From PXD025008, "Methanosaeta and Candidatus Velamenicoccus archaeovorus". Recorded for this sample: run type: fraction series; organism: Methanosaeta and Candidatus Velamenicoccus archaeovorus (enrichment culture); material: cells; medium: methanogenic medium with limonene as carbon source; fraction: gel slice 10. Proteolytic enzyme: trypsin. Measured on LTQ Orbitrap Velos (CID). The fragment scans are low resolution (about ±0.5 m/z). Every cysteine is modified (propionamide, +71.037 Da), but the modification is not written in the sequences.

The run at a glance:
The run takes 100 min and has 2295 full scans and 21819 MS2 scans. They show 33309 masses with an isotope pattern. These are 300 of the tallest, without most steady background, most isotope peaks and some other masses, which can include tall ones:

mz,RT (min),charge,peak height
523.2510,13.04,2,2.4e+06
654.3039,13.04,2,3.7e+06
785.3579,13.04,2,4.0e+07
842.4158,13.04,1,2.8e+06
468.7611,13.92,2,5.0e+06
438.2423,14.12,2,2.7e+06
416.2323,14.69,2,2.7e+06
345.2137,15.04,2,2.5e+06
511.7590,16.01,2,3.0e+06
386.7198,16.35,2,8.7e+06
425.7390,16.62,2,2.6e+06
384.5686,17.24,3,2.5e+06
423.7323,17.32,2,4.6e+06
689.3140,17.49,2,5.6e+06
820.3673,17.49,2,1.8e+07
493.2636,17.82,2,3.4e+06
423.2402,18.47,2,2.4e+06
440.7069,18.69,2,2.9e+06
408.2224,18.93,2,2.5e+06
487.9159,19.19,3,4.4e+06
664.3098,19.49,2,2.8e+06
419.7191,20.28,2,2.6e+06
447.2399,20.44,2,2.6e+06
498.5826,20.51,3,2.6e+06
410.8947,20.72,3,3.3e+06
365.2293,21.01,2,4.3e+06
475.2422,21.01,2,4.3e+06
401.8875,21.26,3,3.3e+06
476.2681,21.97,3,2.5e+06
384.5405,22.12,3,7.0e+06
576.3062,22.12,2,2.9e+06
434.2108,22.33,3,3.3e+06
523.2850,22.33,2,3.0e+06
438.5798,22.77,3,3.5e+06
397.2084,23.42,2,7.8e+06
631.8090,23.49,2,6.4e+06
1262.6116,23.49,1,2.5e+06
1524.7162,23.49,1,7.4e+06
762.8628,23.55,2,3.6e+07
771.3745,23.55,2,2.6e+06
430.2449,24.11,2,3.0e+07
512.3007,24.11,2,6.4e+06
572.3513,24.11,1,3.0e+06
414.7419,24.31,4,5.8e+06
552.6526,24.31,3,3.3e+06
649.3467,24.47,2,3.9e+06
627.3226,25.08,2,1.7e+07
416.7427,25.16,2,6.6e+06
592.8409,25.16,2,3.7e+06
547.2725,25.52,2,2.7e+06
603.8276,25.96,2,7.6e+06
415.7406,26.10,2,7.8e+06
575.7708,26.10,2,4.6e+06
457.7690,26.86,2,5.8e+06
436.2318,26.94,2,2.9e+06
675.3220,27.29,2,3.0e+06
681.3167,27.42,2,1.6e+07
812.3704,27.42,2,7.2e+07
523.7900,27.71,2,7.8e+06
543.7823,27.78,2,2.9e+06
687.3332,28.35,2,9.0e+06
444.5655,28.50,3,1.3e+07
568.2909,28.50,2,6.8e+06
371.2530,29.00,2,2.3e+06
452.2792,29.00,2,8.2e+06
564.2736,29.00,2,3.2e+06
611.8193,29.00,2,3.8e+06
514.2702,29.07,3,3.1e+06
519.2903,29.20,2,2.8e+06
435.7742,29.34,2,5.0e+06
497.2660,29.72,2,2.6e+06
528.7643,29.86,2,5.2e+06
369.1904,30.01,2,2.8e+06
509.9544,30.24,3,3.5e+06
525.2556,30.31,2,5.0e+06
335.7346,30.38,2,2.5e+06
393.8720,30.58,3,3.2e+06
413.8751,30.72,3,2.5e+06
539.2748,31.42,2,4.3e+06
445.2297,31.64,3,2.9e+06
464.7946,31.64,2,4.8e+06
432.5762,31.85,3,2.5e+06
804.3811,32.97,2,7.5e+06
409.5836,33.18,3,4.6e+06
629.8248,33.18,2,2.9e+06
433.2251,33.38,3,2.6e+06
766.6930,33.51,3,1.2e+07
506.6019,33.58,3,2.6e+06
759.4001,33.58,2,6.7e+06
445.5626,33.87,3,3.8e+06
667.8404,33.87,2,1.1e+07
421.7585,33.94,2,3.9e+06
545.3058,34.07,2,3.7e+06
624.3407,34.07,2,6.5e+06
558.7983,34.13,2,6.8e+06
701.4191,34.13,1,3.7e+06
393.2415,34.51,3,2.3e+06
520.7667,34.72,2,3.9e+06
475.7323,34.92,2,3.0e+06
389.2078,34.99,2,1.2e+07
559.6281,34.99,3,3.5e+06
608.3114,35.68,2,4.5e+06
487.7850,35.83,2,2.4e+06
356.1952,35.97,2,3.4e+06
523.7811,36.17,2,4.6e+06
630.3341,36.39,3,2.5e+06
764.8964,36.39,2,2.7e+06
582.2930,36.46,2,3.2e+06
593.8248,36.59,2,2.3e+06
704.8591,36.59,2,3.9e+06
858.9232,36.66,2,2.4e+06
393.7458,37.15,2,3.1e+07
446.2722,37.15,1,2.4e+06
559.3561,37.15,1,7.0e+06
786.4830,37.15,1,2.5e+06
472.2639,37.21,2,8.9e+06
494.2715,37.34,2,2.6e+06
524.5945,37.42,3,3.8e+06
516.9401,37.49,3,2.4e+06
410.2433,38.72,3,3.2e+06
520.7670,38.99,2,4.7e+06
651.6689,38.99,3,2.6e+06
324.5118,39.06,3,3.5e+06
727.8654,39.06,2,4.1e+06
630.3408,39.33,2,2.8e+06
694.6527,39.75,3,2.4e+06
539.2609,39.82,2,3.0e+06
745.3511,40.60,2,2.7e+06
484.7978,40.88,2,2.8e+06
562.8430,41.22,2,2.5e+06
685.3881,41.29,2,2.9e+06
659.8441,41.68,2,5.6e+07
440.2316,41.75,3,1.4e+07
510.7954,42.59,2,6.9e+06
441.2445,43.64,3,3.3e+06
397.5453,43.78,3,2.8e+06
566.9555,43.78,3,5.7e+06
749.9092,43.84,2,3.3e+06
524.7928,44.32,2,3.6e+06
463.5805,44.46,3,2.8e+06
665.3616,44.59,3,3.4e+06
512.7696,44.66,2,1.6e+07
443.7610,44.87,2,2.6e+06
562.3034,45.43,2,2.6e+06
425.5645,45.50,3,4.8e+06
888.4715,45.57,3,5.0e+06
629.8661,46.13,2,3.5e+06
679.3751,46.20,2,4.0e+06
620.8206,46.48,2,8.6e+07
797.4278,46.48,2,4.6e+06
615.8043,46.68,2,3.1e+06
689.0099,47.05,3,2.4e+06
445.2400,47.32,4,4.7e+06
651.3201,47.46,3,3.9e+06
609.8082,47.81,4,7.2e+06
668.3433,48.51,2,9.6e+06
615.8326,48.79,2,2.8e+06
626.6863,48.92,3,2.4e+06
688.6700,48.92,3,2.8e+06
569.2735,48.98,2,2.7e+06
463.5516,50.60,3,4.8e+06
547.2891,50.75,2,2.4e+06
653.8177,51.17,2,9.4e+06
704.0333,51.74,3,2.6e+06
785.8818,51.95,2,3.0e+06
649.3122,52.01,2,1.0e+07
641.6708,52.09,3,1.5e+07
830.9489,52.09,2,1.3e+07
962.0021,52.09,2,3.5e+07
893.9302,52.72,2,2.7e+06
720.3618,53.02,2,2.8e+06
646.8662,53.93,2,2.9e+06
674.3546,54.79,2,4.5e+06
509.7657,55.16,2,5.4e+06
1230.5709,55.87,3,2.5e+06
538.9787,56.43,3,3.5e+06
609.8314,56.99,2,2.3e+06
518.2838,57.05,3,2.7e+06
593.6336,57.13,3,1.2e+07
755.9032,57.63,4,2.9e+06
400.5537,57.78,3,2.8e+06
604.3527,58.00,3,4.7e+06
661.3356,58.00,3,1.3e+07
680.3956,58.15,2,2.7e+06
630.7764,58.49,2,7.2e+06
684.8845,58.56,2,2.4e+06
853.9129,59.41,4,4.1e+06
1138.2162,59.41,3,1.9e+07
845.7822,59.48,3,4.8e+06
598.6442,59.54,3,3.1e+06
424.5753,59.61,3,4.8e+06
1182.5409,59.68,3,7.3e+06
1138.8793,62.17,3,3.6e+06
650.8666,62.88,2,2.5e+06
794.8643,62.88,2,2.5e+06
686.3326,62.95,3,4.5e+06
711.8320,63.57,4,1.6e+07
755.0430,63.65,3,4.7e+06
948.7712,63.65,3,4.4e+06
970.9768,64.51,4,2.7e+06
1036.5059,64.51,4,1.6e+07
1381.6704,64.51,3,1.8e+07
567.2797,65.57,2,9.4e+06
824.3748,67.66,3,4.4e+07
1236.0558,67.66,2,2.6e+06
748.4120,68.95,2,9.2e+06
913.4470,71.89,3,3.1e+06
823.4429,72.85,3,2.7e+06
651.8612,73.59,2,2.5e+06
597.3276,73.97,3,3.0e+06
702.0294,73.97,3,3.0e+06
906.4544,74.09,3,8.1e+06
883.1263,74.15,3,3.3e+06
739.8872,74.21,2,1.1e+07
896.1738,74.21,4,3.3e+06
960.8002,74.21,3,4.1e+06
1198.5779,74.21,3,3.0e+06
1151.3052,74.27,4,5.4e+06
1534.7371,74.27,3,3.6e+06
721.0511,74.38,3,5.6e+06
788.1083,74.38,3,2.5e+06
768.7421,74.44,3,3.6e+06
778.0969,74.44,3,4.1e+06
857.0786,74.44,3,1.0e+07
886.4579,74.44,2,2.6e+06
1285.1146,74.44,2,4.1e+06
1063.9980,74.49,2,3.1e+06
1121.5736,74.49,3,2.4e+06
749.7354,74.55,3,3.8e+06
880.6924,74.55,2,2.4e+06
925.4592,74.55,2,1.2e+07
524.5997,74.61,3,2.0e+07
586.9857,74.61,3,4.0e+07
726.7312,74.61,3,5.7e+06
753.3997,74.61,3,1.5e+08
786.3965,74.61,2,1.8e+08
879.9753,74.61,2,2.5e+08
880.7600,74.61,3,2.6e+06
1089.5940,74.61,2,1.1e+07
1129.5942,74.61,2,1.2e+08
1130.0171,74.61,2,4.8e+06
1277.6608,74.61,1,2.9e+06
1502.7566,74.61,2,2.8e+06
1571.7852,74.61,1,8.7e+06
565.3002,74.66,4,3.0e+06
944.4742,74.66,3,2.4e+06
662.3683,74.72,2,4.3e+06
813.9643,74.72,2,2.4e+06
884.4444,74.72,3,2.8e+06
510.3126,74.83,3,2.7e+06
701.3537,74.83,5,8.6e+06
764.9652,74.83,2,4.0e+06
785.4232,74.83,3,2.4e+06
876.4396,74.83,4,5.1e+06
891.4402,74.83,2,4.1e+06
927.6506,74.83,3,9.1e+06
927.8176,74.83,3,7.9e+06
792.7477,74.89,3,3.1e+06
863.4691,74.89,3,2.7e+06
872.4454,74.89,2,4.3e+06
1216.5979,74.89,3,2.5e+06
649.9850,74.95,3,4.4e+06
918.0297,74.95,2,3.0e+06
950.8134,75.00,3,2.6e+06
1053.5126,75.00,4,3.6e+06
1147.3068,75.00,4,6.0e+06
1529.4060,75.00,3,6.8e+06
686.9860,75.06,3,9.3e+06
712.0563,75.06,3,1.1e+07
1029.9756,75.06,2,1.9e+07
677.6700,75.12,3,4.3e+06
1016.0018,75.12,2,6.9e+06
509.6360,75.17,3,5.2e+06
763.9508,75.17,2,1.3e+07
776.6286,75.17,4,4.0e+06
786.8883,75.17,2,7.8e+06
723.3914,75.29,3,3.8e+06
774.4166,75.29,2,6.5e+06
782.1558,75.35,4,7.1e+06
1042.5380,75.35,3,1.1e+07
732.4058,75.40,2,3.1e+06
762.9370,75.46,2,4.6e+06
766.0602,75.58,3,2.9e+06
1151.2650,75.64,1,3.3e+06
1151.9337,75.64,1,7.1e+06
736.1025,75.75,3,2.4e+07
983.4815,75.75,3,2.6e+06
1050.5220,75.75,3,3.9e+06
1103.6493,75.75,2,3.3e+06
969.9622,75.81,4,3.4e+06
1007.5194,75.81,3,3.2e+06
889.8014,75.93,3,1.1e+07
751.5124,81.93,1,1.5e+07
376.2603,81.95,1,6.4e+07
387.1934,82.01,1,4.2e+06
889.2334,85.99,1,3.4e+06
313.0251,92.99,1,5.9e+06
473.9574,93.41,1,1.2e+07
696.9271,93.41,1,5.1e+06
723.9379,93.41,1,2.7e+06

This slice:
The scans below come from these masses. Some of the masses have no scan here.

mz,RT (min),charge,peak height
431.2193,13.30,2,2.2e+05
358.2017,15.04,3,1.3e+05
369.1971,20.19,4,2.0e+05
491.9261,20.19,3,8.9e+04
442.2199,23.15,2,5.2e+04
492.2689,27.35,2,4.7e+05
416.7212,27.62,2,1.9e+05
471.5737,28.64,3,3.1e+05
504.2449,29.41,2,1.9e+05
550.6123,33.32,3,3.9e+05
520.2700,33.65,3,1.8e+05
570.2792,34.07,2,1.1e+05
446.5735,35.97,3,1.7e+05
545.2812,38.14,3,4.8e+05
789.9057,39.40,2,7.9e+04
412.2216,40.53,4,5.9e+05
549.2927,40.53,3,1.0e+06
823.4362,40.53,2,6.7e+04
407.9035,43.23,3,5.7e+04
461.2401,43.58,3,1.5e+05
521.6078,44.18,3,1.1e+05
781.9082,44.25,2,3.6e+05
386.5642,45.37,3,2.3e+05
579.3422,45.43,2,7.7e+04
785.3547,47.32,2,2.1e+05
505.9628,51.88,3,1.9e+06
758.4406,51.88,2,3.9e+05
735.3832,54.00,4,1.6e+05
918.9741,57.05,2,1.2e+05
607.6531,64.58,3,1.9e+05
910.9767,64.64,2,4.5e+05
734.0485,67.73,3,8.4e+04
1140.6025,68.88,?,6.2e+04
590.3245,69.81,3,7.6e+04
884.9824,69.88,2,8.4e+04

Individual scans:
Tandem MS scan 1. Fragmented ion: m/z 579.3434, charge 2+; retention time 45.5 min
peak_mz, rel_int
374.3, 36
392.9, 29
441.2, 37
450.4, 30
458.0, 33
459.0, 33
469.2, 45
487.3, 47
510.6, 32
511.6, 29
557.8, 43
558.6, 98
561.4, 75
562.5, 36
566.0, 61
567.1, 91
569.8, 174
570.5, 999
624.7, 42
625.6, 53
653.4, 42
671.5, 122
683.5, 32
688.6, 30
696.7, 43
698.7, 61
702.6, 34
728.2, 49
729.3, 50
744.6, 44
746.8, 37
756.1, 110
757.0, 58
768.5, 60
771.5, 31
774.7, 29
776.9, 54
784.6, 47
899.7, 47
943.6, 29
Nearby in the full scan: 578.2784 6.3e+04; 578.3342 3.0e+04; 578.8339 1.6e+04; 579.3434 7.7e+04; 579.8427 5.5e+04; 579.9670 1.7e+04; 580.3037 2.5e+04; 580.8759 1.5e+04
Fragment assignments: [(558.6, "y5"), (899.7, "y8"), (469.2, "b4-H2O"), (653.4, "b6-H2O"), (671.5, "y6 or b6"), (570.5, "prec-H2O^2+")]
Best candidate: EEDILAIVKK, probability 0.99

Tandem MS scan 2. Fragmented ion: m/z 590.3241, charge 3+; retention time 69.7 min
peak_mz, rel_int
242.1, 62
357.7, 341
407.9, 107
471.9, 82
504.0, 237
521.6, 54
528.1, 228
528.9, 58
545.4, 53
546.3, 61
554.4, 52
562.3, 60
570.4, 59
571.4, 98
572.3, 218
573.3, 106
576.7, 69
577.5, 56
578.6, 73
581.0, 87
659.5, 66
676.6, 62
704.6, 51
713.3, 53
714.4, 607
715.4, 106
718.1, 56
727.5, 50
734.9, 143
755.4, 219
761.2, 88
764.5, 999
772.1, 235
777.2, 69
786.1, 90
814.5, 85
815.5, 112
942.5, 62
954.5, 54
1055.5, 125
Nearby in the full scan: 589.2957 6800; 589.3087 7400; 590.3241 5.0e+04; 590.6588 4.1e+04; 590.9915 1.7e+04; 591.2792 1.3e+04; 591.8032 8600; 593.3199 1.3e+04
Fragment assignments: [(714.4, "y6"), (357.7, "y6^2+"), (815.5, "y7"), (764.5, "y13^2+"), (242.1, "b3"), (727.5, "b7"), (954.5, "b9"), (1055.5, "b10"), (528.1, "b10^2+"), (755.4, "y13-H2O^2+"), (571.4, "a6"), (715.4, "y6 isotope")]
Best candidate: GAIPFIQNLTPEAIER, probability 0.90

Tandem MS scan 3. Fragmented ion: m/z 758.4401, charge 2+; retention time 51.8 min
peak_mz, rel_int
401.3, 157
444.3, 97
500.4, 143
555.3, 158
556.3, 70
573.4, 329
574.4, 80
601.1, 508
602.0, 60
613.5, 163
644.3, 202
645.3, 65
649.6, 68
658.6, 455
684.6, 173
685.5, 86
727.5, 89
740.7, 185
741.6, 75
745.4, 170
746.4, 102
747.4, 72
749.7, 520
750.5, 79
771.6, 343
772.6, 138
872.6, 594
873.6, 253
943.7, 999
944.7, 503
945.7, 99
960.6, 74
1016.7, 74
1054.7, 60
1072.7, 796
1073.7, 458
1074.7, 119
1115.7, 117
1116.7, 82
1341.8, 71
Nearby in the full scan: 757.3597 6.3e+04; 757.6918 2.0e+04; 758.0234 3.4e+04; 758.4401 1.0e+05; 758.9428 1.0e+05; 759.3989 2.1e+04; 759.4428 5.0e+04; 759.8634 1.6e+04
Fragment assignments: [(401.3, "y3"), (500.4, "y4"), (613.5, "y5"), (684.6, "y6"), (771.6, "y7"), (872.6, "y8"), (943.7, "y9"), (1072.7, "y10"), (601.1, "y11^2+"), (658.6, "y12^2+"), (444.3, "b4"), (573.4, "b5"), (644.3, "b6"), (745.4, "b7"), (1016.7, "b10"), (1115.7, "b11"), (1341.8, "b13"), (1054.7, "y10-H2O"), (649.6, "y12-H2O^2+"), (555.3, "b5-H2O"), (727.5, "b7-H2O"), (749.7, "prec-H2O^2+"), (574.4, "b5 isotope"), (645.3, "b6 isotope"), (685.5, "y6 isotope"), (746.4, "b7 isotope"), (772.6, "y7 isotope"), (873.6, "y8 isotope"), (944.7, "y9 isotope"), (1073.7, "y10 isotope"), (1116.7, "b11 isotope")]
Best candidate: SLDKEATSALVLIR, probability 0.99

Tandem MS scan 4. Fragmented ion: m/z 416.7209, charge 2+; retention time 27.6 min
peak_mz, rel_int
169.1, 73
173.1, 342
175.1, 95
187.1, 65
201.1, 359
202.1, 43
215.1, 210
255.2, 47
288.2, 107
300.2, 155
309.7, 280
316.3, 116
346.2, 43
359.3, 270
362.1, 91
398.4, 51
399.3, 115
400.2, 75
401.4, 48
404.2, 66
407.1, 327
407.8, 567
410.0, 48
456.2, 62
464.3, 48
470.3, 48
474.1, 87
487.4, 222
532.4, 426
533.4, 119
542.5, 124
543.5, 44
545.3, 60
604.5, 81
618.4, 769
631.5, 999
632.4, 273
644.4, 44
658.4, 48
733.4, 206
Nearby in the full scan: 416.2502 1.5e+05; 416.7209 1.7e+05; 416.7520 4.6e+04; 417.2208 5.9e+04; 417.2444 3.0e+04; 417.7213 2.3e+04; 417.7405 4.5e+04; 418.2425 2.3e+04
Fragment assignments: [(175.1, "y1"), (288.2, "y2"), (359.3, "y3"), (487.4, "y4"), (618.4, "y5"), (309.7, "y5^2+"), (733.4, "y6"), (215.1, "b2"), (346.2, "b3"), (474.1, "b4"), (545.3, "b5"), (658.4, "b6"), (470.3, "y4-NH3"), (456.2, "b4-H2O"), (187.1, "a2"), (407.8, "prec-H2O^2+")]
Best candidate: VDMQALR, probability 0.99

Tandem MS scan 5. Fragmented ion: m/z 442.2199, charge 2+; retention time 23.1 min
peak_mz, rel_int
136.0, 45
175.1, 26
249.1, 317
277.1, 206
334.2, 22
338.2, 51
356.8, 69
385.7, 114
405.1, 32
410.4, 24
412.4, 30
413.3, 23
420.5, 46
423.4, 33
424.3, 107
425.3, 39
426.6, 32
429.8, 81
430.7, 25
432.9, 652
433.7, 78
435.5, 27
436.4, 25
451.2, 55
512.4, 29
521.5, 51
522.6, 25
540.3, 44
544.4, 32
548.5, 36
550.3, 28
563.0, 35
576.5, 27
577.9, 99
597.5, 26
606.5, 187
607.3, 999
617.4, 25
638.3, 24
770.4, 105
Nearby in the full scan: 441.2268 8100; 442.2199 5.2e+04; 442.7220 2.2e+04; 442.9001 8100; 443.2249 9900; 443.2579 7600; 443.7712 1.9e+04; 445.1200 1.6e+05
Fragment assignments: [(175.1, "y1"), (451.2, "y3"), (550.3, "y4"), (607.3, "y5"), (770.4, "y6"), (385.7, "y6^2+"), (277.1, "b2"), (334.2, "b3"), (249.1, "a2"), (432.9, "prec-H2O^2+"), (136.0, "Y immonium")]
Best candidate: IYGVM(ox)ER, probability 0.99

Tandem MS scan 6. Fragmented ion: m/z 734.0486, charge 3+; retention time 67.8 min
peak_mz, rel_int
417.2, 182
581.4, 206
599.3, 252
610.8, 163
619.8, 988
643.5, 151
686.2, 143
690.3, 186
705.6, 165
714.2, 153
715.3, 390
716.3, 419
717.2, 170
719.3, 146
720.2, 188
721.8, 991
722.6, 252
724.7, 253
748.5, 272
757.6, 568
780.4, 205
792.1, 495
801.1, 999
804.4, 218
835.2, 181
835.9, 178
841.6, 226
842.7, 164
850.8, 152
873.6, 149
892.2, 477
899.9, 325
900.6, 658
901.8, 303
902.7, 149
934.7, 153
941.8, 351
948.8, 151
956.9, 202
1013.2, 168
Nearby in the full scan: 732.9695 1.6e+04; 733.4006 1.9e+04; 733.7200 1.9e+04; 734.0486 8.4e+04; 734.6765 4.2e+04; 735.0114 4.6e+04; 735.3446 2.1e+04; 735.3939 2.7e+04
Fragment assignments: [(417.2, "y3"), (643.5, "y5"), (873.6, "y7"), (757.6, "y13^2+"), (801.1, "y14^2+"), (850.8, "y15^2+"), (899.9, "y16^2+"), (599.3, "b5"), (686.2, "b6"), (714.2, "b13^2+"), (835.9, "b15^2+"), (892.2, "b16^2+"), (948.8, "b17^2+"), (1013.2, "b18^2+"), (581.4, "b5-H2O")]
Best candidate: WLTVVSPEDQNGTELILER at M+1, probability 0.85

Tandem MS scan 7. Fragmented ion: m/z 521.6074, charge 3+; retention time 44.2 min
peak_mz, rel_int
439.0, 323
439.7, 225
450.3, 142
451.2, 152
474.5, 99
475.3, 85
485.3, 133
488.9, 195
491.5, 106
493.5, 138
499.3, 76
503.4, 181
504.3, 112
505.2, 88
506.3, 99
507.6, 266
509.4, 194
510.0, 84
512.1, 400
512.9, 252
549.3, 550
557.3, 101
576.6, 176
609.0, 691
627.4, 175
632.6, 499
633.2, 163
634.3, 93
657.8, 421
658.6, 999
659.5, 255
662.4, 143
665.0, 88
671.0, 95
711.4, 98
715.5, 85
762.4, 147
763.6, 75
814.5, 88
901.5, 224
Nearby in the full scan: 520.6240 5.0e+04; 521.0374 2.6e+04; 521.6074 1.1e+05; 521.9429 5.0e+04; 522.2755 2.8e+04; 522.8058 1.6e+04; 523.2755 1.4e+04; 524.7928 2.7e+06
Fragment assignments: [(450.3, "y4"), (549.3, "y5"), (662.4, "y6"), (901.5, "b8"), (451.2, "b8^2+"), (557.3, "b5 or b10^2+")]
Best candidate: LLDQSTNEIVMTAK, probability 0.90

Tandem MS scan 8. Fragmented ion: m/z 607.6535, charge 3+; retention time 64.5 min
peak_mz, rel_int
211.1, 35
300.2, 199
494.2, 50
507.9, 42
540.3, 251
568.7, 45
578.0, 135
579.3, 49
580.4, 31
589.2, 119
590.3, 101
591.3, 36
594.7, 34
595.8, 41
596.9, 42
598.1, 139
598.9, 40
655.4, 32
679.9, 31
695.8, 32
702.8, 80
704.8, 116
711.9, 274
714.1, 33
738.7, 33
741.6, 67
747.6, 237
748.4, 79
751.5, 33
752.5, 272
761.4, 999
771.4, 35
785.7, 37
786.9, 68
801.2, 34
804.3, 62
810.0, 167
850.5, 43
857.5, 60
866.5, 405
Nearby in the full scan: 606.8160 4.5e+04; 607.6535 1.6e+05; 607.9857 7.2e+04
Fragment assignments: [(300.2, "y3"), (596.9, "b11^2+"), (711.9, "b13^2+"), (761.4, "b14^2+"), (810.0, "b15^2+"), (866.5, "b16^2+"), (655.4, "b6-NH3"), (752.5, "b14-H2O^2+")]
Best candidate: ISLMNIGDKGYTEVPLA, probability 0.90

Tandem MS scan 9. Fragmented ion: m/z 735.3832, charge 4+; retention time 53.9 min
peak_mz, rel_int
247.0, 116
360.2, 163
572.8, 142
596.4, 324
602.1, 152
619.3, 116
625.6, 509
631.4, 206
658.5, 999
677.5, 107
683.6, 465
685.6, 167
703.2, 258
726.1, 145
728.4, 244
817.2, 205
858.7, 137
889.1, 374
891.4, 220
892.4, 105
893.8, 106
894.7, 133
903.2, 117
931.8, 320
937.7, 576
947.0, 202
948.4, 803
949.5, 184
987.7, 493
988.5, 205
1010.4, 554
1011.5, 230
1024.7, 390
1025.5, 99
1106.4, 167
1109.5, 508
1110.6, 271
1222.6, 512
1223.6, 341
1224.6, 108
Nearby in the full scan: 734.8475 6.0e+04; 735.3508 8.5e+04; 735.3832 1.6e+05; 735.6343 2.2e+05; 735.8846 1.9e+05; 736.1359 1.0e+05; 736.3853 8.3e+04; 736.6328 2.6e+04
Fragment assignments: [(631.4, "y5"), (728.4, "y6"), (891.4, "y7"), (948.4, "y8"), (602.1, "b12^2+"), (817.2, "b16^2+"), (903.2, "b18^2+"), (1024.7, "b21^2+"), (683.6, "b21^3+"), (1106.4, "b22^2+"), (889.1, "b26^3+"), (858.7, "b17-H2O^2+"), (937.7, "y27^3+ or b19-H2O^2+"), (892.4, "y7 isotope"), (949.5, "y8 isotope")]
Best candidate: KPMPDIAAAHGIPYVATASVGYPQDIQK, probability 0.90

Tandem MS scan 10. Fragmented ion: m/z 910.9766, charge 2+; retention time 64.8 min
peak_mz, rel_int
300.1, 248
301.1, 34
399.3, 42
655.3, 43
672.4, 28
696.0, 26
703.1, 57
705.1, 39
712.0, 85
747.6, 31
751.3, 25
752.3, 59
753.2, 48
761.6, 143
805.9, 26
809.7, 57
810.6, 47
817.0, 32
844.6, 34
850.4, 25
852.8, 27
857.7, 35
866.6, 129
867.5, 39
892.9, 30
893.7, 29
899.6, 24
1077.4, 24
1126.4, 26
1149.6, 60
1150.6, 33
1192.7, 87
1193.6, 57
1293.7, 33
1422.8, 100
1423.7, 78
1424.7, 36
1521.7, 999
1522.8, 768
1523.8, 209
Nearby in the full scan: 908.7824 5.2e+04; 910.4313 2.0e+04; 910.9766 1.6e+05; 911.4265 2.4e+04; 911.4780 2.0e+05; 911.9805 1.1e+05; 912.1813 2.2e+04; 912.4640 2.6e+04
The same neutral mass as scan 8, at another charge and at about the same time. The peaks in common include scan 8's b13^2+, b14^2+, b16^2+ and y3.
Fragment assignments: [(300.1, "y3"), (399.3, "y4"), (1149.6, "y11"), (672.4, "b6"), (844.6, "b8"), (1192.7, "b11"), (1293.7, "b12"), (1422.8, "b13"), (712.0, "b13^2+"), (1521.7, "b14"), (761.6, "b14^2+"), (866.6, "b16^2+"), (655.3, "b6-NH3"), (1150.6, "y11 isotope"), (1193.6, "b11 isotope"), (1423.7, "b13 isotope"), (1522.8, "b14 isotope")]
Best candidate: ISLMNIGDKGYTEVPLA, probability 0.99

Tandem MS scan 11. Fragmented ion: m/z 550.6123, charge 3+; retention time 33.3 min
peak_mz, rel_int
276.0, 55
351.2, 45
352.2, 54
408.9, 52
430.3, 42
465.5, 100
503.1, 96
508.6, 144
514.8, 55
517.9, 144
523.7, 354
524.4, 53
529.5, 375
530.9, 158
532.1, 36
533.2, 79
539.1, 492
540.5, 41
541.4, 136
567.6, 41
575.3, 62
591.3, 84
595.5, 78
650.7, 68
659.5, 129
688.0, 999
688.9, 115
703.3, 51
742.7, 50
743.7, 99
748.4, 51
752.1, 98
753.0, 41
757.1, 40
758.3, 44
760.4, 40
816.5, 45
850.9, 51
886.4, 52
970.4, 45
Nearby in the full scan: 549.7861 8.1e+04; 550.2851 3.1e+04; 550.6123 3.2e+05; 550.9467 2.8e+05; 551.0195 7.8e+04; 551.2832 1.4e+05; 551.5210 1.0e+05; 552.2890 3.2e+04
Fragment assignments: [(575.3, "y5"), (816.5, "y7"), (530.9, "y9^2+"), (595.5, "y10^2+"), (659.5, "y11^2+"), (529.5, "b9-H2O^2+"), (465.5, "y8^2+ or b8-H2O^2+"), (688.0, "y12^2+ or b12^2+"), (752.1, "y13^2+ or b13^2+")]
Best candidate: M(ox)QGQEMILKAEVEK, probability 0.99

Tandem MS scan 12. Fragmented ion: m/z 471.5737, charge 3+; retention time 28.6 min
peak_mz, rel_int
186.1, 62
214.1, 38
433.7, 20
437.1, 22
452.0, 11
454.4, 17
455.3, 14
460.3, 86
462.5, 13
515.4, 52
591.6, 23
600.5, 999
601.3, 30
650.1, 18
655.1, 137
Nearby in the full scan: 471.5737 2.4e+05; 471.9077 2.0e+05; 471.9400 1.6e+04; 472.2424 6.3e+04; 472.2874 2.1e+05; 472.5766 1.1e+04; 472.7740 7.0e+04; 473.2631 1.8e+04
Fragment assignments: [(515.4, "y8^2+"), (600.5, "y10^2+"), (214.1, "b2"), (186.1, "a2")]
Best candidate: NVGIFHEHFANK, probability 0.75

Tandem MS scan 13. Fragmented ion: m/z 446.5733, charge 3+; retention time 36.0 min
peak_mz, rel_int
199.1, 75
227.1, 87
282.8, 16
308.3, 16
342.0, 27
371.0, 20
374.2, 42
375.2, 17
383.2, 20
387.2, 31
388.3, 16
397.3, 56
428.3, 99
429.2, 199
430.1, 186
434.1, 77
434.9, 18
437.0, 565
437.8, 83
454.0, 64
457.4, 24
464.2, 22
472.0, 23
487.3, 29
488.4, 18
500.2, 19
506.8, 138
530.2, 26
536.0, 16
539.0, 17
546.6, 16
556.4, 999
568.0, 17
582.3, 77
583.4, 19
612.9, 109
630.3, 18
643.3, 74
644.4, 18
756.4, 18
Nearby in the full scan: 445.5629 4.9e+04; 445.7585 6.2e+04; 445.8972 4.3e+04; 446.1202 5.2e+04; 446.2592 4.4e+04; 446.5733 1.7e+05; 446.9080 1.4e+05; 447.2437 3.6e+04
Fragment assignments: [(342.0, "y5^2+"), (506.8, "y8^2+"), (556.4, "y9^2+"), (612.9, "y10^2+"), (227.1, "b2"), (582.3, "b10^2+"), (199.1, "a2"), (397.3, "a4")]
Best candidate: ILVVDDEEHIR, probability 0.95

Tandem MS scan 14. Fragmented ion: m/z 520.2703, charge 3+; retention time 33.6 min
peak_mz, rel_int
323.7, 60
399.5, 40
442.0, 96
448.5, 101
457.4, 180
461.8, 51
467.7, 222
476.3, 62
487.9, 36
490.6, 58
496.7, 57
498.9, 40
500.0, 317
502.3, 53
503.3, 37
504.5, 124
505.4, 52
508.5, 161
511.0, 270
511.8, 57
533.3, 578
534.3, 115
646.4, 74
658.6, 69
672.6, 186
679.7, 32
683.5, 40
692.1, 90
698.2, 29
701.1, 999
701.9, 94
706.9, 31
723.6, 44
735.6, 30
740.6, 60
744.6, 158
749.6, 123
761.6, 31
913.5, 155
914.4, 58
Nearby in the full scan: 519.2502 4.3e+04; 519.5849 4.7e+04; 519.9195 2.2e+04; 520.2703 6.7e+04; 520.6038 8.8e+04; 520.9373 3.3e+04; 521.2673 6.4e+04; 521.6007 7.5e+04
Fragment assignments: [(476.3, "y4"), (533.3, "y5"), (646.4, "y6"), (323.7, "y6^2+"), (761.6, "y7"), (672.6, "y12^2+"), (701.1, "y13^2+"), (467.7, "y13^3+"), (744.6, "y14^2+"), (913.5, "b9"), (457.4, "b9^2+"), (706.9, "b14^2+"), (692.1, "y13-H2O^2+"), (534.3, "y5 isotope"), (914.4, "b9 isotope")]
Best candidate: ASGPLKDEDIGSIEK, probability 0.99

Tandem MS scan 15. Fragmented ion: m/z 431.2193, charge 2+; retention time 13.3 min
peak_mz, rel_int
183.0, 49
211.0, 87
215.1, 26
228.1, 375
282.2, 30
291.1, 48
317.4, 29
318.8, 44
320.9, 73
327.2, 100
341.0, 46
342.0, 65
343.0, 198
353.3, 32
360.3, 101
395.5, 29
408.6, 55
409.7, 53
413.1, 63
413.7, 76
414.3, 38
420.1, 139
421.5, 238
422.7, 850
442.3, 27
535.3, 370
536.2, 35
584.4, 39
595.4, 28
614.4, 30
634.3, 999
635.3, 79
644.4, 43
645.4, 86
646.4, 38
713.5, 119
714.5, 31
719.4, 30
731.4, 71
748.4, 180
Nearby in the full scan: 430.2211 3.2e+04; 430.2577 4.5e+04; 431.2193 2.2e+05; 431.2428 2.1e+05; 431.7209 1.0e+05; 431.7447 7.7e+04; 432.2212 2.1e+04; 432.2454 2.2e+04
Fragment assignments: [(291.1, "y3"), (420.1, "y4"), (535.3, "y5"), (634.3, "y6"), (748.4, "y7"), (228.1, "b2"), (327.2, "b3"), (442.3, "b4"), (731.4, "y7-NH3"), (211.0, "b2-NH3"), (422.7, "prec-H2O^2+"), (536.2, "y5 isotope"), (635.3, "y6 isotope")]
Best candidate: LNVDEGSK, probability 0.99

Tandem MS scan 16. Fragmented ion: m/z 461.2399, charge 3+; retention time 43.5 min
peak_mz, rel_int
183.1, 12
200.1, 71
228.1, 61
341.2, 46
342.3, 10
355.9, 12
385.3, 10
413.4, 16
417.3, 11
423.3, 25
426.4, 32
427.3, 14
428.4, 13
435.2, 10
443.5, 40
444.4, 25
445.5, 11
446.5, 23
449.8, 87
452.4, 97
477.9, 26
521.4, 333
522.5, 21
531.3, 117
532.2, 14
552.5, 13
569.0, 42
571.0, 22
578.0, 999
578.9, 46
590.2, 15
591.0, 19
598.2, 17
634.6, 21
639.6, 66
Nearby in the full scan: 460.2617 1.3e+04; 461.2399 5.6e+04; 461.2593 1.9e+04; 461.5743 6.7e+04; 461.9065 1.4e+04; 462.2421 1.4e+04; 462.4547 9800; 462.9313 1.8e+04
Fragment assignments: [(477.9, "y8^2+"), (521.4, "y9^2+"), (578.0, "y10^2+"), (634.6, "y11^2+"), (200.1, "a2")]
Best candidate: NLLSEDVDHIAR, probability 0.99

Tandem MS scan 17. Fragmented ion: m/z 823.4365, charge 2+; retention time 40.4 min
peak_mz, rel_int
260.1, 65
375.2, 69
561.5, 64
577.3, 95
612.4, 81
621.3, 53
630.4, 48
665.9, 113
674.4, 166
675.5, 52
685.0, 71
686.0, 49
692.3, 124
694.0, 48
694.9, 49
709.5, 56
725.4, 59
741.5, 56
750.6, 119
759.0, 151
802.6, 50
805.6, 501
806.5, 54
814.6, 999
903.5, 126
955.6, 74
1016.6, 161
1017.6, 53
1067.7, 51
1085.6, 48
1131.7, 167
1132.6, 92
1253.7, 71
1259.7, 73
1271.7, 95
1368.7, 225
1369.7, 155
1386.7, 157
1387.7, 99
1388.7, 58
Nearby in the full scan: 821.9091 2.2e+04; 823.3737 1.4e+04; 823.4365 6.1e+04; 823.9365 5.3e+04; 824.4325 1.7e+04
Fragment assignments: [(260.1, "y2"), (375.2, "y3"), (561.5, "y5"), (674.4, "y6"), (802.6, "y7"), (903.5, "y8"), (1016.6, "y9"), (1131.7, "y10"), (1259.7, "y11"), (694.9, "y12^2+"), (759.0, "y13^2+"), (630.4, "b5"), (1085.6, "b9"), (1271.7, "b11"), (1386.7, "b12"), (694.0, "b12^2+"), (612.4, "b5-H2O"), (725.4, "b6-H2O"), (955.6, "b8-NH3"), (1067.7, "b9-H2O"), (1253.7, "b11-H2O"), (1368.7, "b12-H2O"), (814.6, "prec-H2O^2+"), (675.5, "y6 isotope"), (1017.6, "y9 isotope"), (1132.6, "y10 isotope"), (1387.7, "b12 isotope")]
Best candidate: EKEKDLTQLADDIK, probability 0.99

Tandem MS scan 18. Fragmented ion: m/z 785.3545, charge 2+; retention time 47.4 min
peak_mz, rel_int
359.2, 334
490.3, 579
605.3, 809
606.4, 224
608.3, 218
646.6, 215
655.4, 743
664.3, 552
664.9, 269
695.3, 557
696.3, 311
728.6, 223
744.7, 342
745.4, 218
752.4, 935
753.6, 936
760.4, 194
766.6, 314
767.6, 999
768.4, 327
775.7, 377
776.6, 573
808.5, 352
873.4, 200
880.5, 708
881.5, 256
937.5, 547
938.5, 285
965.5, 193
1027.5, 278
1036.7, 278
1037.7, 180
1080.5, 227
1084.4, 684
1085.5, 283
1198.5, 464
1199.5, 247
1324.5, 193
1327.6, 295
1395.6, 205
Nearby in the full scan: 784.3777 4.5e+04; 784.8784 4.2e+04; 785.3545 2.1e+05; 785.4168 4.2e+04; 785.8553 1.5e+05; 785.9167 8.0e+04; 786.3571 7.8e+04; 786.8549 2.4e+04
Fragment assignments: [(359.2, "y3"), (490.3, "y4"), (605.3, "y5"), (752.4, "y6"), (880.5, "y7"), (1027.5, "y8"), (1084.4, "y9"), (1198.5, "y10"), (1327.6, "y11"), (664.3, "y11^2+"), (965.5, "b8"), (1080.5, "b9"), (1324.5, "b11"), (1395.6, "b12"), (776.6, "prec-H2O^2+"), (606.4, "y5 isotope"), (881.5, "y7 isotope"), (1085.5, "y9 isotope"), (1199.5, "y10 isotope")]
Best candidate: LEENGM(ox)QFDMLAR, probability 0.99

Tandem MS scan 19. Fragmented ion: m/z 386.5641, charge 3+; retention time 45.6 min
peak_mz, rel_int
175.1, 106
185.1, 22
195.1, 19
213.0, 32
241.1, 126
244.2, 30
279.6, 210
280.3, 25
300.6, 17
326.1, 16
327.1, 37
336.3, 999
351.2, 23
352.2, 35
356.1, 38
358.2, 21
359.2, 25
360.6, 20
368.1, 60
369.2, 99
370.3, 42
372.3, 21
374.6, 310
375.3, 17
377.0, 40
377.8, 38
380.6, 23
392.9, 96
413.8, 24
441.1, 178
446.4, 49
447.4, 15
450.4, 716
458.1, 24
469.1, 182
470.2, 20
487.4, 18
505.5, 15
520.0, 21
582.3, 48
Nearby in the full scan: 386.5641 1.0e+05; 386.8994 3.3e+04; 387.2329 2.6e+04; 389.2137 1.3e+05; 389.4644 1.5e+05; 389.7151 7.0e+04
Fragment assignments: [(374.6, "y3"), (279.6, "y5^2+"), (450.4, "y8^2+"), (241.1, "b2-H2O"), (469.1, "b4-H2O"), (336.3, "y6^2+ or b6^2+"), (392.9, "y7^2+ or b7^2+"), (470.2, "b4-H2O isotope")]
Best candidate: EEDILAIVKK, probability 0.98

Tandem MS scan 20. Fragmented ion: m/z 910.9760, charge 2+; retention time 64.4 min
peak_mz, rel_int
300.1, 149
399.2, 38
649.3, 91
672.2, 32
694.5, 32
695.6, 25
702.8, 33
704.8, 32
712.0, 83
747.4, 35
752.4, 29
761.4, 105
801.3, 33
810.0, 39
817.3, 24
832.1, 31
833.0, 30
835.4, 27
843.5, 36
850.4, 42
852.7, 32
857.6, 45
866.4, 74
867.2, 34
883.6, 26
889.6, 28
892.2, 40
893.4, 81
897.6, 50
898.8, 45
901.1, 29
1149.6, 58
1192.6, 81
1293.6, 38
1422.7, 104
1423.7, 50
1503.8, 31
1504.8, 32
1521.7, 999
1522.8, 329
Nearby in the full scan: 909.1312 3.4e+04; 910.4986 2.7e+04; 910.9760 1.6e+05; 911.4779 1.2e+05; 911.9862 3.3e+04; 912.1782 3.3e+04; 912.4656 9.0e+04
Same precursor as scan 10 and at about the same time. Shared peaks include that scan's b12, b13, b13^2+, b14, b14^2+, y3, y4 and y11.
Fragment assignments: [(300.1, "y3"), (399.2, "y4"), (1149.6, "y11"), (672.2, "b6"), (1192.6, "b11"), (1293.6, "b12"), (1422.7, "b13"), (712.0, "b13^2+"), (1521.7, "b14"), (761.4, "b14^2+"), (1503.8, "b14-H2O"), (1504.8, "b14-NH3"), (1423.7, "b13 isotope"), (1522.8, "b14 isotope")]
Best candidate: ISLMNIGDKGYTEVPLA, probability 0.90

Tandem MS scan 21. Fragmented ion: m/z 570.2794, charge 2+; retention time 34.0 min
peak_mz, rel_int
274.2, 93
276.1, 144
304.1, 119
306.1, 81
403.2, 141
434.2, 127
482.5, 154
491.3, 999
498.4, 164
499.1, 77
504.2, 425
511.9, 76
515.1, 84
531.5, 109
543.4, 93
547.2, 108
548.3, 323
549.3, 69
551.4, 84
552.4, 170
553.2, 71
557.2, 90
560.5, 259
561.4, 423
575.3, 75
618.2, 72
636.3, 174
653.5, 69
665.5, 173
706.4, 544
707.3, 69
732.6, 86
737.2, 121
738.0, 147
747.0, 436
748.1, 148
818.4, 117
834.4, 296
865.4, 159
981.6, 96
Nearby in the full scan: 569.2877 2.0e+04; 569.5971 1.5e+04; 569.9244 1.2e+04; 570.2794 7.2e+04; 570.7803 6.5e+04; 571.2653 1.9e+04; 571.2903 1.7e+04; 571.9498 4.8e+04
Fragment assignments: [(304.1, "y2"), (403.2, "y3"), (504.2, "y4"), (575.3, "y5"), (706.4, "y6"), (834.4, "y7"), (981.6, "y8"), (491.3, "y8^2+"), (306.1, "b3"), (434.2, "b4"), (636.3, "b6"), (737.2, "b7"), (547.2, "b5-H2O"), (618.2, "b6-H2O"), (818.4, "b8-H2O"), (561.4, "prec-H2O^2+"), (707.3, "y6 isotope")]
Best candidate: SAFQMATVER, probability 0.99

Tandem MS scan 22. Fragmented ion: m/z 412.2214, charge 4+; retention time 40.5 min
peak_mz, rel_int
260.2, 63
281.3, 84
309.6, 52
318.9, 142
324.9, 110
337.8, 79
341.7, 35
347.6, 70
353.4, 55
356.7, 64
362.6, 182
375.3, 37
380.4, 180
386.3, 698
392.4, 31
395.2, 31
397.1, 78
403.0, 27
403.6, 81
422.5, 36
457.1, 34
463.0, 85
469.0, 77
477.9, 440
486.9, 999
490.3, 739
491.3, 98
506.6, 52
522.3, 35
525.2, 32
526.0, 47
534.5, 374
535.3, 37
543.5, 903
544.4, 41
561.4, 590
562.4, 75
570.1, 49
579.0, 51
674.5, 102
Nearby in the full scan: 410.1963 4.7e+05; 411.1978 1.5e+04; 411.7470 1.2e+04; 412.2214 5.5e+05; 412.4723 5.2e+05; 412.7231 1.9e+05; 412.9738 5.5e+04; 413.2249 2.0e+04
Same neutral mass as scan 17, at another charge and at about the same time. The peaks in common include that scan's y2, y3, y5 and y6.
Fragment assignments: [(260.2, "y2"), (375.3, "y3"), (490.3, "y4"), (561.4, "y5"), (281.3, "y5^2+"), (674.5, "y6"), (486.9, "b8^2+"), (324.9, "b8^3+"), (543.5, "b9^2+"), (362.6, "b9^3+"), (579.0, "b10^2+"), (386.3, "b10^3+"), (463.0, "b12^3+"), (477.9, "b8-H2O^2+"), (534.5, "b9-H2O^2+"), (491.3, "y4 isotope"), (562.4, "y5 isotope")]
Best candidate: EKEKDLTQLADDIK, probability 0.99

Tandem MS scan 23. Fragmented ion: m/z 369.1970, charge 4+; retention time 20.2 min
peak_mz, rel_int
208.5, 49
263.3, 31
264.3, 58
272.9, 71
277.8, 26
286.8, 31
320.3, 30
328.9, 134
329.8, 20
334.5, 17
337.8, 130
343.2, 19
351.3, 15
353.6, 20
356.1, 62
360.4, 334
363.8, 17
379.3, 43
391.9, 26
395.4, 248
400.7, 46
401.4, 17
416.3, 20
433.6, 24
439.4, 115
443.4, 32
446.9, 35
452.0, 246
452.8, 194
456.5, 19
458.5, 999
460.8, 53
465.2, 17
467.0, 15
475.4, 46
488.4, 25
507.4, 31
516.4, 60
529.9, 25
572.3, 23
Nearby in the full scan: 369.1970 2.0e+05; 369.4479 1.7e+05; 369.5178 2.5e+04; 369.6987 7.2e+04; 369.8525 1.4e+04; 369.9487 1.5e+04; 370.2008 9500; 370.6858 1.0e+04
Fragment assignments: [(416.3, "y3"), (337.8, "y5^2+"), (395.4, "y6^2+"), (452.0, "y7^2+"), (516.4, "y8^2+"), (439.4, "y10^3+"), (458.5, "y11^3+"), (572.3, "b5"), (400.7, "b7^2+")]
Best candidate: TGRQEIDEELRK, probability 0.99

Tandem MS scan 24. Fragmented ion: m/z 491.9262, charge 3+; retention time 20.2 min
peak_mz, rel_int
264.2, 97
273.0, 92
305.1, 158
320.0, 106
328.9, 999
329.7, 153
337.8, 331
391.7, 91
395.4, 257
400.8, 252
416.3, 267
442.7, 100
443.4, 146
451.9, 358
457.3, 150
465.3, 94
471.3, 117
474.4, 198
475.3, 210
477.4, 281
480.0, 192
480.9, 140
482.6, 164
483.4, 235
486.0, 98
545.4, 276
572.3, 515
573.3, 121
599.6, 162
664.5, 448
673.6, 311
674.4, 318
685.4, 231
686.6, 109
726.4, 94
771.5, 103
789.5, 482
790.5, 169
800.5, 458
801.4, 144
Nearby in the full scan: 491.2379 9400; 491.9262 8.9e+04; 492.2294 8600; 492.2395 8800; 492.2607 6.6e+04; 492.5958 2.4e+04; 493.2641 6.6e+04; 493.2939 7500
Same neutral mass as scan 23, in a different charge state and at about the same time. The peaks in common include that scan's b5, b7^2+, y3, y5^2+, y6^2+ and y7^2+.
Fragment assignments: [(416.3, "y3"), (545.4, "y4"), (674.4, "y5"), (337.8, "y5^2+"), (789.5, "y6"), (395.4, "y6^2+"), (451.9, "y7^2+"), (572.3, "b5"), (685.4, "b6"), (800.5, "b7"), (400.8, "b7^2+"), (465.3, "b8^2+"), (664.5, "b11^2+"), (391.7, "b7-H2O^2+"), (486.0, "prec-H2O^3+"), (573.3, "b5 isotope"), (686.6, "b6 isotope"), (790.5, "y6 isotope"), (801.4, "b7 isotope")]
Best candidate: TGRQEIDEELRK, probability 0.99

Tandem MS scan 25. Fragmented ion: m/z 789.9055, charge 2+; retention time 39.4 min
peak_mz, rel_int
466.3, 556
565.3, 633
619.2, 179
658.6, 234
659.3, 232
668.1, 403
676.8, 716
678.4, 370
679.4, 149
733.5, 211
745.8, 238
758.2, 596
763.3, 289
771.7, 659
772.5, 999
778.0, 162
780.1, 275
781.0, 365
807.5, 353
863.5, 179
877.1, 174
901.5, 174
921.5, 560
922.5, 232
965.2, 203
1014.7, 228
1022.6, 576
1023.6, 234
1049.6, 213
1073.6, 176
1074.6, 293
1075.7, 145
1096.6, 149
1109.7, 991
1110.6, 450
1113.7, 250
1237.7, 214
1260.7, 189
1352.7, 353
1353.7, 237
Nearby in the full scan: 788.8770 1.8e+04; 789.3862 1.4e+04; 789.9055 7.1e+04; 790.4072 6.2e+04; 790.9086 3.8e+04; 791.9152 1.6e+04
Against scan 7, this peptide measures about 16.00 Da heavier. Shared peaks include scan 7's b8. Moved by the same mass: that scan's y4 to 466.3, y5 to 565.3, y6 to 678.4.
Fragment assignments: [(466.3, "y4"), (565.3, "y5"), (678.4, "y6"), (807.5, "y7"), (921.5, "y8"), (1022.6, "y9"), (1109.7, "y10"), (1237.7, "y11"), (1352.7, "y12"), (676.8, "y12^2+"), (733.5, "y13^2+"), (658.6, "b6"), (772.5, "b7"), (901.5, "b8"), (1014.7, "b9"), (1113.7, "b10"), (1260.7, "b11"), (1096.6, "b10-NH3"), (781.0, "prec-H2O^2+"), (679.4, "y6 isotope"), (922.5, "y8 isotope"), (1023.6, "y9 isotope"), (1110.6, "y10 isotope"), (1353.7, "y12 isotope")]
Best candidate: LLDQSTNEIVM(ox)TAK, probability 0.99

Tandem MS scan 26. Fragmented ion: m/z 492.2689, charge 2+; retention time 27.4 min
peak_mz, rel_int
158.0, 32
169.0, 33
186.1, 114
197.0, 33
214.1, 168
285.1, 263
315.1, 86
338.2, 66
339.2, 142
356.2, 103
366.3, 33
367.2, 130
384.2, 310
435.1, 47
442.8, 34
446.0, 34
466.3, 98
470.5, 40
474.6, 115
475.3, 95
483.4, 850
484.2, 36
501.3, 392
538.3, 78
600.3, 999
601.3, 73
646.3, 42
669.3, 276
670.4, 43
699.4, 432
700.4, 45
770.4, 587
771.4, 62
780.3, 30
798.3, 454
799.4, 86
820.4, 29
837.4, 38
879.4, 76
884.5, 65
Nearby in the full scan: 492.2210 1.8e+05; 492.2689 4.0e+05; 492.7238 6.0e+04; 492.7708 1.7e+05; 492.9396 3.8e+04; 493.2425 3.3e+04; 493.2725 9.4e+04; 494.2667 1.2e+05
Fragment assignments: [(338.2, "y2"), (501.3, "y3"), (600.3, "y4"), (699.4, "y5"), (770.4, "y6"), (884.5, "y7"), (442.8, "y7^2+"), (214.1, "b2"), (285.1, "b3"), (384.2, "b4"), (646.3, "b6"), (158.0, "y1-NH3"), (197.0, "b2-NH3"), (366.3, "b4-H2O"), (367.2, "b4-NH3"), (466.3, "b5-NH3"), (186.1, "a2"), (356.2, "a4"), (601.3, "y4 isotope"), (700.4, "y5 isotope"), (771.4, "y6 isotope")]
Best candidate: VNAVVYYR, probability 0.99

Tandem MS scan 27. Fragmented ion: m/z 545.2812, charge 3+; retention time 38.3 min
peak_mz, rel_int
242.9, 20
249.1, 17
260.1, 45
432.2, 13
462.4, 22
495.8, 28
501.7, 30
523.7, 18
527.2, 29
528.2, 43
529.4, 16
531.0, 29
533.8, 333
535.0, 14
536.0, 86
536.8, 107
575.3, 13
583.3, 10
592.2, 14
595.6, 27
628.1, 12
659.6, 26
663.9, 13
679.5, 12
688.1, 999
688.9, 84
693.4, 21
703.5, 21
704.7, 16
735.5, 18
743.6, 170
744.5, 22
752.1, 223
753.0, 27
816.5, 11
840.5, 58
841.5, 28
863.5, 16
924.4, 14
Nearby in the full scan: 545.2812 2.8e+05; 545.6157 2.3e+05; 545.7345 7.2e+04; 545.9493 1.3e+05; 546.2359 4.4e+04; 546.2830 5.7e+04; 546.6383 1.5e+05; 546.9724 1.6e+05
Relative to scan 11, this peptide measures about 15.99 Da lighter. Shared peaks include scan 11's y7, y9^2+, y10^2+ and y11^2+.
Fragment assignments: [(703.5, "y6"), (816.5, "y7"), (531.0, "y9^2+"), (595.6, "y10^2+"), (659.6, "y11^2+"), (688.1, "y12^2+"), (752.1, "y13^2+"), (501.7, "y13^3+"), (260.1, "b2")]
Best candidate: MQGQEMILKAEVEK, probability 0.99

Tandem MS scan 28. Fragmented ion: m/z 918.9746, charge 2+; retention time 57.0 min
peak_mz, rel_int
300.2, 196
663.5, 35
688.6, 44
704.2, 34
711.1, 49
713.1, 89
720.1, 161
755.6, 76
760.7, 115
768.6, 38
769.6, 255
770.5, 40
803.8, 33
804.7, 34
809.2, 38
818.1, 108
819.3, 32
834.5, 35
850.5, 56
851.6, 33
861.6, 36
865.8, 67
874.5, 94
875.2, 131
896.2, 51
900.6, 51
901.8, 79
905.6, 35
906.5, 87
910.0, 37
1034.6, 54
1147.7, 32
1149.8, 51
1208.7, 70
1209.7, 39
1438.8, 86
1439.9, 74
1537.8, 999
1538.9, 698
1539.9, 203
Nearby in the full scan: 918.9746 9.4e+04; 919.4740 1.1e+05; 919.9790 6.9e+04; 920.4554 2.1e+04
Against scan 8, the neutral mass is about 16.00 Da heavier. The peaks in common include that scan's y3. Moved by the same mass, divided by the ion's charge: scan 8's b13^2+ to 720.1, b14^2+ to 769.6, b15^2+ to 818.1, b16^2+ to 874.5.
Fragment assignments: [(300.2, "y3"), (1149.8, "y11"), (688.6, "b6"), (1208.7, "b11"), (1438.8, "b13"), (720.1, "b13^2+"), (1537.8, "b14"), (769.6, "b14^2+"), (818.1, "b15^2+"), (874.5, "b16^2+"), (760.7, "b14-H2O^2+"), (910.0, "prec-H2O^2+"), (1209.7, "b11 isotope"), (1439.9, "b13 isotope"), (1538.9, "b14 isotope")]
Best candidate: ISLM(ox)NIGDKGYTEVPLA, probability 0.90

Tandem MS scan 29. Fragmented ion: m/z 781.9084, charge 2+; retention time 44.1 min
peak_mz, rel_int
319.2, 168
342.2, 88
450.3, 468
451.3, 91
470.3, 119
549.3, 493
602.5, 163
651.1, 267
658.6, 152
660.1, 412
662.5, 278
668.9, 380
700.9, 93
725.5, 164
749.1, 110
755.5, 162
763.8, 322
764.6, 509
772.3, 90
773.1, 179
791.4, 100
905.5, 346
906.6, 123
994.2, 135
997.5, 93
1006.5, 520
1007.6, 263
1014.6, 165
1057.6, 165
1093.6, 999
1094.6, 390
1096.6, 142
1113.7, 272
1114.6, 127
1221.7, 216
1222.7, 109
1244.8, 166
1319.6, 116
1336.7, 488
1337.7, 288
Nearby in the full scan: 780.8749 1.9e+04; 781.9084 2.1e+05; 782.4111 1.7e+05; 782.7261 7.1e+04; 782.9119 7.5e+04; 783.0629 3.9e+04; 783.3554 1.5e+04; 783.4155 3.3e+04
Same neutral mass as scan 7, in a different charge state and at about the same time. The peaks in common include scan 7's y4, y5 and y6.
Fragment assignments: [(319.2, "y3"), (450.3, "y4"), (549.3, "y5"), (662.5, "y6"), (791.4, "y7"), (905.5, "y8"), (1006.5, "y9"), (1093.6, "y10"), (1221.7, "y11"), (1336.7, "y12"), (668.9, "y12^2+"), (725.5, "y13^2+"), (342.2, "b3"), (470.3, "b4"), (658.6, "b6"), (1014.6, "b9"), (1113.7, "b10"), (602.5, "y11-H2O^2+"), (1319.6, "y12-NH3"), (660.1, "y12-H2O^2+"), (997.5, "b9-NH3"), (1096.6, "b10-NH3"), (773.1, "prec-H2O^2+"), (451.3, "y4 isotope"), (906.6, "y8 isotope"), (1007.6, "y9 isotope"), (1094.6, "y10 isotope"), (1114.6, "b10 isotope"), (1222.7, "y11 isotope"), (1337.7, "y12 isotope")]
Best candidate: LLDQSTNEIVMTAK, probability 0.99

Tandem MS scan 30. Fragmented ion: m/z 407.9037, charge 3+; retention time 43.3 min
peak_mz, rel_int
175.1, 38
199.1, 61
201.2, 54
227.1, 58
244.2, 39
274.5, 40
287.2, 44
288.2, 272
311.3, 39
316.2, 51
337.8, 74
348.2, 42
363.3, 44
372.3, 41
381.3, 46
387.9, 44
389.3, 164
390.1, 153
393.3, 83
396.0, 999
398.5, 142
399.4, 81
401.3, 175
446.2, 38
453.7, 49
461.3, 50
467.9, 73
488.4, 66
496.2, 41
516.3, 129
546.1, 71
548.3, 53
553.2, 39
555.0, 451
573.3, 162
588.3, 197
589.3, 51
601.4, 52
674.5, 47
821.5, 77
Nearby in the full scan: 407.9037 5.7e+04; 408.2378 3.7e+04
Fragment assignments: [(175.1, "y1"), (288.2, "y2"), (401.3, "y3"), (201.2, "y3^2+"), (516.3, "y4"), (573.3, "y5"), (287.2, "y5^2+"), (674.5, "y6"), (381.3, "y7^2+"), (555.0, "y10^2+"), (348.2, "b3"), (461.3, "b4"), (548.3, "b5"), (821.5, "b8"), (467.9, "b9^2+")]
Best candidate: LPHISTGDILR, probability 0.99

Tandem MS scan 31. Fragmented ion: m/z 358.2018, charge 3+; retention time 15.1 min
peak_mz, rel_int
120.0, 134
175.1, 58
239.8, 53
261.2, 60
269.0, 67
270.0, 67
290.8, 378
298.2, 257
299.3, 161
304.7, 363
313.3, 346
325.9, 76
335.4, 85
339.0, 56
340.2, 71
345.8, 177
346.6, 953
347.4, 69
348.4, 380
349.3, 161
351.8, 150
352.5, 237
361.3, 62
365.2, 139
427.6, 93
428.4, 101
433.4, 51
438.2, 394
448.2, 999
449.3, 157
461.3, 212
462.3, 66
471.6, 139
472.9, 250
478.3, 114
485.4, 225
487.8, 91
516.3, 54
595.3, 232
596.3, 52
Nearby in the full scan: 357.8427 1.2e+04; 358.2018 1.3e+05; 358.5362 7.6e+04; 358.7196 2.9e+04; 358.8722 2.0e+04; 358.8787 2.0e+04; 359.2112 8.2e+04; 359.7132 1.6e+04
Fragment assignments: [(175.1, "y1"), (361.3, "y3"), (448.2, "y4"), (595.3, "y5"), (298.2, "y5^2+"), (472.9, "y8^2+"), (365.2, "b3"), (478.3, "b4"), (239.8, "b4^2+"), (313.3, "b5^2+"), (345.8, "y6-H2O^2+"), (352.5, "prec-H2O^3+"), (120.0, "F immonium"), (449.3, "y4 isotope"), (596.3, "y5 isotope")]
Best candidate: KVHIFSGER, probability 0.99

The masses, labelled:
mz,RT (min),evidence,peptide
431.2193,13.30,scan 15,LNVDEGSK
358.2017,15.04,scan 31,KVHIFSGER
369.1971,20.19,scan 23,TGRQEIDEELRK
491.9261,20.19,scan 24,TGRQEIDEELRK
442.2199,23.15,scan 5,IYGVM(ox)ER
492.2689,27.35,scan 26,VNAVVYYR
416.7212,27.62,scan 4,VDMQALR
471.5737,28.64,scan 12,NVGIFHEHFANK (uncertain)
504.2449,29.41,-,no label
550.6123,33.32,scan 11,M(ox)QGQEMILKAEVEK
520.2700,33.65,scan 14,ASGPLKDEDIGSIEK
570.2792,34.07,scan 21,SAFQMATVER
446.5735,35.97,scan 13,ILVVDDEEHIR
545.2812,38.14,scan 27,MQGQEMILKAEVEK
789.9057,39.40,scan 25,LLDQSTNEIVM(ox)TAK
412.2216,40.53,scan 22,EKEKDLTQLADDIK
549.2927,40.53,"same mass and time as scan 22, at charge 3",EKEKDLTQLADDIK
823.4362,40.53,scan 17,EKEKDLTQLADDIK
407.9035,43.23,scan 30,LPHISTGDILR
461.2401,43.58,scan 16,NLLSEDVDHIAR
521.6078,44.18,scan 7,LLDQSTNEIVMTAK
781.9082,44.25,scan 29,LLDQSTNEIVMTAK
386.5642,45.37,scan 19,EEDILAIVKK
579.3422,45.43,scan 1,EEDILAIVKK
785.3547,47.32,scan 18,LEENGM(ox)QFDMLAR
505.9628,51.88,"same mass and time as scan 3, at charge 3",SLDKEATSALVLIR
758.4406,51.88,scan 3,SLDKEATSALVLIR
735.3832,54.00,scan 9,KPMPDIAAAHGIPYVATASVGYPQDIQK
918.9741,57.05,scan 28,ISLM(ox)NIGDKGYTEVPLA
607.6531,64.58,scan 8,ISLMNIGDKGYTEVPLA
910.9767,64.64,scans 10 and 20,ISLMNIGDKGYTEVPLA
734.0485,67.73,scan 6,WLTVVSPEDQNGTELILER at M+1
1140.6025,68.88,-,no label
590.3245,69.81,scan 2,GAIPFIQNLTPEAIER
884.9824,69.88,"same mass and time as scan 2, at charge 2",GAIPFIQNLTPEAIER